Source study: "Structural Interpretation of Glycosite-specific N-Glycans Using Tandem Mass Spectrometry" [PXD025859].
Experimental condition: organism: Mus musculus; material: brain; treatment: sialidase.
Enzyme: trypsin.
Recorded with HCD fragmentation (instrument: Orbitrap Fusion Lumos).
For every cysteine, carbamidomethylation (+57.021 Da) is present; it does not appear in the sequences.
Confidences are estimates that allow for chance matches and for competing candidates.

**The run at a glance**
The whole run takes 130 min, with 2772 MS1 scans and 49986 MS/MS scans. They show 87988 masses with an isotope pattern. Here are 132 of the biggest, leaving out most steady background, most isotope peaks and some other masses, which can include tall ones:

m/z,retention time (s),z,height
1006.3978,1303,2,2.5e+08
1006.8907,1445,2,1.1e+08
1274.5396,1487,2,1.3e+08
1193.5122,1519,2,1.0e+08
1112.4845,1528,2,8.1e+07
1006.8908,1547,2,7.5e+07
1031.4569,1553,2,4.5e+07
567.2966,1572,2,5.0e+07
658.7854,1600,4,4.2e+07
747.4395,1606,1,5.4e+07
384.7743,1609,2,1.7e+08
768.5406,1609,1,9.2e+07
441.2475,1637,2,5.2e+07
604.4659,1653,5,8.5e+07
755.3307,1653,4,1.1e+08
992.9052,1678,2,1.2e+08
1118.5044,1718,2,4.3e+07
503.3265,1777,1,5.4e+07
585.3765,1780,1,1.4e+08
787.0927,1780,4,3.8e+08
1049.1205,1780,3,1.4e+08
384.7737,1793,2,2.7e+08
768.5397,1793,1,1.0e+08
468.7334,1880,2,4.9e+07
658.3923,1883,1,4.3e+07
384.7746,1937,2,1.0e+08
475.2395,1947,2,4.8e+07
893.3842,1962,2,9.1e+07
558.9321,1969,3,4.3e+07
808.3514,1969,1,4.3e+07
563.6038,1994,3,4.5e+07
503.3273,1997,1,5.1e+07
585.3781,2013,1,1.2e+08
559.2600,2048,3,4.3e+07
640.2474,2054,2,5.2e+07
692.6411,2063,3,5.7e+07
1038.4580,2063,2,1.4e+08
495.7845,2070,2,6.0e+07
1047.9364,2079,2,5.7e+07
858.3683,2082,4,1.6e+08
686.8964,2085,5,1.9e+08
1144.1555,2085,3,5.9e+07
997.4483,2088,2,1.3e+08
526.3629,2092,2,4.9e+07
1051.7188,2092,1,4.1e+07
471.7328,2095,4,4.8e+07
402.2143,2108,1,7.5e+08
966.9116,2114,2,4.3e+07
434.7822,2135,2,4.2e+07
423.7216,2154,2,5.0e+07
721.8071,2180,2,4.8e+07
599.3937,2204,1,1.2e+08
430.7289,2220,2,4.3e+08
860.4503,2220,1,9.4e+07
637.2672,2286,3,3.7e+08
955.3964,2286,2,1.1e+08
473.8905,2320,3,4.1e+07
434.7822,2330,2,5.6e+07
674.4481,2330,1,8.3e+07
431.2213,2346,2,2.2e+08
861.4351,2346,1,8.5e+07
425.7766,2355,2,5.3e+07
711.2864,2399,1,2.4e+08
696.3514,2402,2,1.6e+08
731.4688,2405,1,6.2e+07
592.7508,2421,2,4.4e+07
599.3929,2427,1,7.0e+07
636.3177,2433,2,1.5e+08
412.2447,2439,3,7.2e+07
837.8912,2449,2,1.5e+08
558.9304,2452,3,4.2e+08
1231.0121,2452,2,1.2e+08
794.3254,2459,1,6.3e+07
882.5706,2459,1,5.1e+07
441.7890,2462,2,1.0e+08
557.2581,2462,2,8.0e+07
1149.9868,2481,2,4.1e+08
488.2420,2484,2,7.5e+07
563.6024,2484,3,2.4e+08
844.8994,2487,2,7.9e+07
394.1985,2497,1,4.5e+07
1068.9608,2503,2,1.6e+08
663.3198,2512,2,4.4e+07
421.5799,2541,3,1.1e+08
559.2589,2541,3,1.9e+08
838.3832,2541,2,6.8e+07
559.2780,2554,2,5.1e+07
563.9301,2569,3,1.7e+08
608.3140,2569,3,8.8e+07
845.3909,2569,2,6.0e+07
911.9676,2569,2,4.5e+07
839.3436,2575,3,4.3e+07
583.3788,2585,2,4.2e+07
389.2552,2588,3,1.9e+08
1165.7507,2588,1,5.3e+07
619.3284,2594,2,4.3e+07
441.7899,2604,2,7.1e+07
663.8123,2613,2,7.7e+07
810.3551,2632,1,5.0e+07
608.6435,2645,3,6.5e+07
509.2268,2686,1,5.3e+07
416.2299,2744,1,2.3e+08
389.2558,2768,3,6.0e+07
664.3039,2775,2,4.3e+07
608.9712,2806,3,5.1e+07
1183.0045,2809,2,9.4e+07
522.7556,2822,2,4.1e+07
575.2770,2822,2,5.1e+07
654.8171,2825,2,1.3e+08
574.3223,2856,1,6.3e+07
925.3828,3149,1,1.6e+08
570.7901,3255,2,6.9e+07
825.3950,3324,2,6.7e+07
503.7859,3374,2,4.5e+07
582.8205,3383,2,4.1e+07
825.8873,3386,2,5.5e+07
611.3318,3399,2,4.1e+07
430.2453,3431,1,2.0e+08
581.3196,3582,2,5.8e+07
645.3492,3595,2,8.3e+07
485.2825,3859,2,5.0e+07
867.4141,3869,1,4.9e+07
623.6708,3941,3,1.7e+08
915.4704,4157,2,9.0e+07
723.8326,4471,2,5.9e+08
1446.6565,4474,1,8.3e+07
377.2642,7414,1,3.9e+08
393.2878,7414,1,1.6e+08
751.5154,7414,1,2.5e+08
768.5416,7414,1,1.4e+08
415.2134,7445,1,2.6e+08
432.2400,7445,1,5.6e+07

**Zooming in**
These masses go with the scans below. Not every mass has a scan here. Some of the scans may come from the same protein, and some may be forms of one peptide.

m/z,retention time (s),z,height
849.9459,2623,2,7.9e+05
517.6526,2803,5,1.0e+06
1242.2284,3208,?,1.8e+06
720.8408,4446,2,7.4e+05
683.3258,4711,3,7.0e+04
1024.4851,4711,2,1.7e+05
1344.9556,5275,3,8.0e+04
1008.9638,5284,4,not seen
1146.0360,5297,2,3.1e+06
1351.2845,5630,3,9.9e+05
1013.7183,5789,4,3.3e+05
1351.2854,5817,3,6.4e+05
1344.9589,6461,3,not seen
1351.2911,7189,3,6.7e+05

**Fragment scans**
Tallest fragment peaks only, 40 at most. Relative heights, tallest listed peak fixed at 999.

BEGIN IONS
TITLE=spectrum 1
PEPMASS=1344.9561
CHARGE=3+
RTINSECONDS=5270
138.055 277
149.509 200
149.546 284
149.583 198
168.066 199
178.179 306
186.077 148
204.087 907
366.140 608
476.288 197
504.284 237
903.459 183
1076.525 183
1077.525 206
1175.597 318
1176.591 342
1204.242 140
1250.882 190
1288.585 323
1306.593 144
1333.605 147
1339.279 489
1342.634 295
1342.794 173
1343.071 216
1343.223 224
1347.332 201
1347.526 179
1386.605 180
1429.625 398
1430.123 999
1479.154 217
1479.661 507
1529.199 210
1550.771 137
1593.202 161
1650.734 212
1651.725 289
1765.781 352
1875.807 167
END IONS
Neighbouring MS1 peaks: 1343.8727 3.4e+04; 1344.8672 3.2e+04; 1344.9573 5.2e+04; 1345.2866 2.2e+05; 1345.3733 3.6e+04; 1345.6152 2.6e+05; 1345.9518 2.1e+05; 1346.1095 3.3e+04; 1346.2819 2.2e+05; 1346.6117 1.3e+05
Candidates, best first: no peptide assigned

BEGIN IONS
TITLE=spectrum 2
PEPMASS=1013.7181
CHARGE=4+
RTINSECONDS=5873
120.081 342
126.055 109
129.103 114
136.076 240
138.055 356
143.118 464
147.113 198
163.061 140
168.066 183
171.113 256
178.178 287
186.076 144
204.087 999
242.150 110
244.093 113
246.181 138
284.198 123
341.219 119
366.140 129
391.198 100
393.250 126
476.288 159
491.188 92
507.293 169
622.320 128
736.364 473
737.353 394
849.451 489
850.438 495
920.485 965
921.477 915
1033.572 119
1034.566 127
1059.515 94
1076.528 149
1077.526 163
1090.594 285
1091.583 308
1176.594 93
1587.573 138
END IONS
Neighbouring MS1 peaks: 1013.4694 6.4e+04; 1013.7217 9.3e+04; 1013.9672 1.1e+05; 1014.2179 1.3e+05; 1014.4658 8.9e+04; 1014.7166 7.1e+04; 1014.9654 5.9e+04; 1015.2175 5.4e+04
Candidates, best first:
1. GILGYTEDQVVSCDFN[+0.9840]SNSHSSTFDAGAGIALNDNFVK with an M+1 precursor, probability 0.75
2. GILGYTEDQ[+0.9840]VVSCDFNSNSHSSTFDAGAGIALNDNFVK with an M+1 precursor, probability 0.10
Labelled peaks under the best match: immonium F at 120.081 | y1-H2O at 129.103 | immonium Y at 136.076 | a2 at 143.118 | y1 at 147.113 | b2 at 171.113 | internal AGI at 242.150 | internal DQ at 244.093 | y2 at 246.181 | b3 at 284.198 | b4 at 341.219 | y3 at 393.250 | internal NDNF at 491.188 | y4 at 507.293 | y5 at 622.320 | y6 at 736.364 | y7 at 849.451 | y8 at 920.485 | y9 at 1033.572 | y9 isotope at 1034.566 | b10 at 1076.528 | b10 isotope at 1077.526 | y10 at 1090.594

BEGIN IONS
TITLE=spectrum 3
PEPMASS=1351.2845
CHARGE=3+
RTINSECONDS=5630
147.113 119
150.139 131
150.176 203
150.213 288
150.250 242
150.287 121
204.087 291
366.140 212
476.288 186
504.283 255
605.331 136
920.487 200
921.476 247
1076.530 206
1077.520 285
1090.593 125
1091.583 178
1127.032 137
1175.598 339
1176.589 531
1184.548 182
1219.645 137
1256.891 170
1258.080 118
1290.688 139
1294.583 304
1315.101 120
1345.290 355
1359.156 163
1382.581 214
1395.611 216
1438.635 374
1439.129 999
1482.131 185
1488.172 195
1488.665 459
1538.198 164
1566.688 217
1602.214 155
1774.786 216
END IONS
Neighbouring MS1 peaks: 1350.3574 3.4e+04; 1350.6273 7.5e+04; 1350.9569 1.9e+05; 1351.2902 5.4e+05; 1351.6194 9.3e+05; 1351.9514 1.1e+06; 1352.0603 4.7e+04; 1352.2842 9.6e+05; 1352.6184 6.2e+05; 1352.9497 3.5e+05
Candidates, best first:
1. GILGYTEDQVVSCDFN[+0.9840]SNSHSSTFDAGAGIALN[+0.9840]DNFVK, probability 0.40
2. GILGYTEDQVVSCDFN[+0.9840]SNSHSSTFDAGAGIALNDN[+0.9840]FVK, probability 0.35
Positional isomers that this scan does not fully resolve.
Labelled peaks under the best match: y1 at 147.113 | a5 at 476.288 | b5 at 504.283 | b6 at 605.331 | y8 at 921.476 | b10 at 1076.530 | y10 at 1091.583 | y22^2 at 1127.032 | b11 at 1175.598 | y23^2 at 1184.548 | y12 at 1219.645 | y35^3 at 1256.891 | y24^2 at 1258.080 | y13 at 1290.688 | y36^3 at 1294.583 | precursor-H2O^3 at 1345.290 | y26^2 at 1395.611 | y27^2 at 1439.129 | y28^2 at 1488.665 | y29^2 at 1538.198 | y30^2 at 1602.214 | y33^2 at 1774.786

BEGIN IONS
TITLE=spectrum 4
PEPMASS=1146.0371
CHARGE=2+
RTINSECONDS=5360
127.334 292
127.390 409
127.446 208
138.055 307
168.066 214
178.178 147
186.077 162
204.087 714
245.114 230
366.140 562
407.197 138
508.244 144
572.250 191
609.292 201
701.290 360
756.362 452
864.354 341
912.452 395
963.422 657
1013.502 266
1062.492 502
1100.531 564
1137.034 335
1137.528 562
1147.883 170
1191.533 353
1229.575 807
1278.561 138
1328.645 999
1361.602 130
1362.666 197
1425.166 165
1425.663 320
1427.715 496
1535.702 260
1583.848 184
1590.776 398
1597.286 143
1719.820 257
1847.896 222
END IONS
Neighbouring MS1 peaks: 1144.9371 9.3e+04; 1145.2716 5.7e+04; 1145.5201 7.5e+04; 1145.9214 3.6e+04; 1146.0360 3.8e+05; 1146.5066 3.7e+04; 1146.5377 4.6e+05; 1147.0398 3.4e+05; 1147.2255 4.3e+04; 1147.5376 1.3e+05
Candidates, best first:
1. WGEAGAEYVVESTGVFTTMEK, probability 0.80
2. WADAGAEYVVESTGVFTTMEK, probability 0.15
More than one peptide fits the precursor and some of the fragments.
Labelled peaks under the best match: y3 at 407.197 | y4 at 508.244 | b6 at 572.250 | y5 at 609.292 | b7 at 701.290 | y6 at 756.362 | b8 at 864.354 | y8 at 912.452 | b9 at 963.422 | y9 at 1013.502 | b10 at 1062.492 | y10 at 1100.531 | precursor-H2O^2 at 1137.034 | precursor-NH3^2 at 1137.528 | b11 at 1191.533 | y11 at 1229.575 | b12 at 1278.561 | y12 at 1328.645 | b13-H2O at 1361.602 | y13 at 1427.715 | b15 at 1535.702 | y14 at 1590.776 | y15 at 1719.820

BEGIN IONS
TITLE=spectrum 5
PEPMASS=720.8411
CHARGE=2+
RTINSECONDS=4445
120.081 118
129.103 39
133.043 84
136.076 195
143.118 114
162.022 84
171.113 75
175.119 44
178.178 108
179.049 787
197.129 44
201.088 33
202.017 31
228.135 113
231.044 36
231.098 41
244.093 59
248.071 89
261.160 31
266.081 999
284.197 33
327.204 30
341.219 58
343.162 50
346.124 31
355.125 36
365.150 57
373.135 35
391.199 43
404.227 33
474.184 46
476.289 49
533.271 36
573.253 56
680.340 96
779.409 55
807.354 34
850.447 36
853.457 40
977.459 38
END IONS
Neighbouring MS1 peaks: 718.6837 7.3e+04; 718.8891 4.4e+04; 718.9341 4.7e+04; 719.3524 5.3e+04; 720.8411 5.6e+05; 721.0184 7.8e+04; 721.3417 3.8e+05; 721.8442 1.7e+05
Candidates, best first:
1. GILGYTEDQVVSC, probability 0.99
Labelled peaks: immonium C(cam) at 133.043 | immonium Y at 136.076 | a2 at 143.118 | b2 at 171.113 | y1 at 179.049 | internal QV at 228.135 | internal TE at 231.098 | internal DQ at 244.093 | y2-H2O at 248.071 | y2 at 266.081 | b3 at 284.197 | internal QVV at 327.204 | b4 at 341.219 | internal DQV at 343.162 | internal TED at 346.124 | internal EDQ-H2O at 355.125 | y3 at 365.150 | internal EDQ at 373.135 | internal TEDQ at 474.184 | b9 at 977.459

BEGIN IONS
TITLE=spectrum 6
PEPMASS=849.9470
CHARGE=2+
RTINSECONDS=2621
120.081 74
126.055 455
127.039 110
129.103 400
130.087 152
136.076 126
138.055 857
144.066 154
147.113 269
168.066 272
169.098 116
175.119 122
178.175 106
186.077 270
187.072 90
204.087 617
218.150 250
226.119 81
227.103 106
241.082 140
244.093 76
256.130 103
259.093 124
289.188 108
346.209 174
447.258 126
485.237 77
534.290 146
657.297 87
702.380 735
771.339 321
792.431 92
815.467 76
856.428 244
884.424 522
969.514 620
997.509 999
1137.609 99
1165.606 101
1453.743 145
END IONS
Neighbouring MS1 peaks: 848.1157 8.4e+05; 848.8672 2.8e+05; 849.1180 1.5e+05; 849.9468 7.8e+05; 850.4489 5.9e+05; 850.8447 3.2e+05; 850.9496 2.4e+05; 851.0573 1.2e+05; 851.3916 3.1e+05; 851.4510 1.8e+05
Candidates, best first:
1. DGRGAAQ[+0.9840]NIIPASTGAAK, probability 0.90
Labelled peaks: y1-H2O at 129.103 | y1-NH3 at 130.087 | y1 at 147.113 | internal PA at 169.098 | y2 at 218.150 | internal Q[+0.9840]N at 244.093 | internal PAS at 256.130 | y3 at 289.188 | y4 at 346.209 | y5 at 447.258 | internal PASTGA at 485.237 | y6 at 534.290 | b7 at 657.297 | y8 at 702.380 | b8 at 771.339 | y17^2 at 792.431 | y9 at 815.467 | a9 at 856.428 | b9 at 884.424 | a10 at 969.514 | b10 at 997.509 | a12 at 1137.609 | b12 at 1165.606

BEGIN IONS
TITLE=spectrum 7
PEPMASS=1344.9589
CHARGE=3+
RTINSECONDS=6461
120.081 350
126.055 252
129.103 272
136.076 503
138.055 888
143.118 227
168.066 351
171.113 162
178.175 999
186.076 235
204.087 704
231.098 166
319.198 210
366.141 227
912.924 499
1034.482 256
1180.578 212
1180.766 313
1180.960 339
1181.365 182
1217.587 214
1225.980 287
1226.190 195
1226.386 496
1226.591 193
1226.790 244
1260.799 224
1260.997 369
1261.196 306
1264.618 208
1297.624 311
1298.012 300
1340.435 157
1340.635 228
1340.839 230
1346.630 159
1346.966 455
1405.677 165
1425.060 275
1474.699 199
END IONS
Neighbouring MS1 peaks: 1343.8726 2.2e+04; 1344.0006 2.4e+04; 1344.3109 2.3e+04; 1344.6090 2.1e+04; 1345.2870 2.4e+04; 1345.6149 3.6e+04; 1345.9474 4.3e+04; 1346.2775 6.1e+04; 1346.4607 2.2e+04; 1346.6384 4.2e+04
Candidates, best first: unidentified

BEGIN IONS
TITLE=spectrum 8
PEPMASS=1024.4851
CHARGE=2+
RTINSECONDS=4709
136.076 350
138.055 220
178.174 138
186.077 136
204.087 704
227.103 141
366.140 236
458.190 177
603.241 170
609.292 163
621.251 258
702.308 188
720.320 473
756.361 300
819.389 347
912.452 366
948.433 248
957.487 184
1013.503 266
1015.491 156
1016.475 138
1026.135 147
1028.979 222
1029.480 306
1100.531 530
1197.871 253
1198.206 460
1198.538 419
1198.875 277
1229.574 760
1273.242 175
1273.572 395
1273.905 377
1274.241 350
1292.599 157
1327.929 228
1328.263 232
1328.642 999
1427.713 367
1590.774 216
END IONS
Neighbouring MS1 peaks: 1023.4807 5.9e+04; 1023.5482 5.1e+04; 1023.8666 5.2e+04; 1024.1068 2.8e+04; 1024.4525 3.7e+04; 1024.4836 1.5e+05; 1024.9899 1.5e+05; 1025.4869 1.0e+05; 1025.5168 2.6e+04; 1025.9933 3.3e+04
Candidates, best first:
1. EAGAEYVVESTGVFTTMEK, probability 0.99
Labelled peaks: immonium Y at 136.076 | b5 at 458.190 | b6-H2O at 603.241 | y5 at 609.292 | b6 at 621.251 | b7-H2O at 702.308 | b7 at 720.320 | y6 at 756.361 | b8 at 819.389 | y8 at 912.452 | b9 at 948.433 | y9 at 1013.503 | y10 at 1100.531 | y11 at 1229.574 | b13 at 1292.599 | y12 at 1328.642 | y13 at 1427.713 | y14 at 1590.774

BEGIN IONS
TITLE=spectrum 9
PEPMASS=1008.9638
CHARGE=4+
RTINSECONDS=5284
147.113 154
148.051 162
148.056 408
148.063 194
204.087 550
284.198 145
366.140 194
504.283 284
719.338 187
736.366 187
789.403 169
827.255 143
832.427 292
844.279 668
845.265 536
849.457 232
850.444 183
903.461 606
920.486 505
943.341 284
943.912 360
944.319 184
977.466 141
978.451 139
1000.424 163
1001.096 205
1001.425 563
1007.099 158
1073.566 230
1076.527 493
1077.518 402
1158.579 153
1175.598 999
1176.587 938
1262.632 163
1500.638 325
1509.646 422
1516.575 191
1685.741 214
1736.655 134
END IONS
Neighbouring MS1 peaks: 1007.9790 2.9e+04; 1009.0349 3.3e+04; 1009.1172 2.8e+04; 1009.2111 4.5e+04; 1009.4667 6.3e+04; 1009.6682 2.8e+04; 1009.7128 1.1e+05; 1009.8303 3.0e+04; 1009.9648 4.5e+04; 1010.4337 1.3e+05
Candidates, best first: unknown

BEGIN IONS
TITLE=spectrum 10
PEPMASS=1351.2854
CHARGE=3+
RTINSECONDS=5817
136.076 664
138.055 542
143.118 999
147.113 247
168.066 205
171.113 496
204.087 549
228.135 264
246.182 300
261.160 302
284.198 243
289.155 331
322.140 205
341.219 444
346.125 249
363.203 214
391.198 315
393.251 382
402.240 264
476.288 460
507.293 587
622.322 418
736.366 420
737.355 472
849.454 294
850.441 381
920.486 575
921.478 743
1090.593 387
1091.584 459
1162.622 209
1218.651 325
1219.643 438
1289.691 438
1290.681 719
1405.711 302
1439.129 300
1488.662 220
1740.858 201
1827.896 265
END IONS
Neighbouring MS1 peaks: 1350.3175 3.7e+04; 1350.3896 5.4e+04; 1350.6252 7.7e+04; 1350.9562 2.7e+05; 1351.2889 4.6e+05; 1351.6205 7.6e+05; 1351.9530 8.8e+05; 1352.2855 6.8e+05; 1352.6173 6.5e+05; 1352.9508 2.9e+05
Candidates, best first:
1. GILGYTEDQVVSCDFNSN[+0.9840]SHSSTFDAGAGIALN[+0.9840]DNFVK, probability 0.45
2. GILGYTEDQVVSCDFN[+0.9840]SNSHSSTFDAGAGIALN[+0.9840]DNFVK, probability 0.45
Positional isomers that this scan does not fully resolve.
Labelled peaks under the best match: immonium Y at 136.076 | a2 at 143.118 | y1 at 147.113 | b2 at 171.113 | internal QV at 228.135 | y2 at 246.182 | b3 at 284.198 | internal GYT at 322.140 | b4 at 341.219 | internal TED at 346.125 | y3 at 393.251 | y4 at 507.293 | y5 at 622.322 | y6 at 737.355 | y7 at 850.441 | y8 at 921.478 | y10 at 1091.584 | y11 at 1162.622 | y12 at 1219.643 | y13 at 1290.681 | y14 at 1405.711 | y27^2 at 1439.129 | y28^2 at 1488.662 | y17 at 1740.858 | y18 at 1827.896

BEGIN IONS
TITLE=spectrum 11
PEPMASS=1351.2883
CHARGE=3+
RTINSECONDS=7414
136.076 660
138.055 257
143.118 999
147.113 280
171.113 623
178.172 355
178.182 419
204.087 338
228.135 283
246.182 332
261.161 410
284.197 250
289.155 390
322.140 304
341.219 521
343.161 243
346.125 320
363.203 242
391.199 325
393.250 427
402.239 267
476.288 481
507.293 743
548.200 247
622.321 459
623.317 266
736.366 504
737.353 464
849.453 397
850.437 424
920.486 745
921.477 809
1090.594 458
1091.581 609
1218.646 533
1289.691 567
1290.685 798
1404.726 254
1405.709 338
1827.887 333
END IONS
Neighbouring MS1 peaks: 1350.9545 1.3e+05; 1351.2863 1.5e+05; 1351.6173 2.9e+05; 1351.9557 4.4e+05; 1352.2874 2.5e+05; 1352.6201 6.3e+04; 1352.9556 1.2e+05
Candidates, best first:
1. GILGYTEDQVVSCDFN[+0.9840]SNSHSSTFDAGAGIALNDNFVK with an M+1 precursor, probability 0.65
2. GILGYTEDQ[+0.9840]VVSCDFNSNSHSSTFDAGAGIALNDNFVK with an M+1 precursor, probability 0.20
Labelled peaks under the best match: immonium Y at 136.076 | a2 at 143.118 | y1 at 147.113 | b2 at 171.113 | internal QV at 228.135 | y2 at 246.182 | b3 at 284.197 | internal GYT at 322.140 | b4 at 341.219 | internal DQV at 343.161 | internal TED at 346.125 | y3 at 393.250 | y4 at 507.293 | y5 at 622.321 | y6 at 736.366 | y7 at 849.453 | y8 at 920.486 | y10 at 1090.594 | y12 at 1218.646 | y13 at 1289.691 | y13 isotope at 1290.685 | y14 at 1404.726

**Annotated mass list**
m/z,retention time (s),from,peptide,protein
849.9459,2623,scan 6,DGRGAAQ[+0.9840]NIIPASTGAAK,Gapdh
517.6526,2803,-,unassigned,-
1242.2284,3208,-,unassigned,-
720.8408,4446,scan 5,GILGYTEDQVVSC,Gapdh
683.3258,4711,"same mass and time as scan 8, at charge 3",EAGAEYVVESTGVFTTMEK,Gapdh
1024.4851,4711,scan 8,EAGAEYVVESTGVFTTMEK,Gapdh
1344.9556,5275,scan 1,unassigned,-
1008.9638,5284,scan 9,unassigned,-
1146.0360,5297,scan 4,WGEAGAEYVVESTGVFTTMEK (uncertain),"Gapdh, if the peptide is right"
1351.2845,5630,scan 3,GILGYTEDQVVSCDFN[+0.9840]SNSHSSTFDAGAGIALN[+0.9840]DNFVK (only a guess),"Gapdh, if the peptide is right"
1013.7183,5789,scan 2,GILGYTEDQVVSCDFN[+0.9840]SNSHSSTFDAGAGIALNDNFVK with an M+1 precursor (uncertain),Gapdh
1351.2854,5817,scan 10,GILGYTEDQVVSCDFNSN[+0.9840]SHSSTFDAGAGIALN[+0.9840]DNFVK (site uncertain),Gapdh
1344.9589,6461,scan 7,unassigned,-
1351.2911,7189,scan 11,GILGYTEDQVVSCDFN[+0.9840]SNSHSSTFDAGAGIALNDNFVK with an M+1 precursor (uncertain),Gapdh

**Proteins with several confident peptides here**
- Scans 2, 5, 6, 8, 10 and 11: 4 peptides of Glyceraldehyde-3-phosphate dehydrogenase (Gapdh, P16858). These scans cover residues 87-105, 196-213 and 270-307 of its 333 residues. Scans 3 and 4 may belong here too.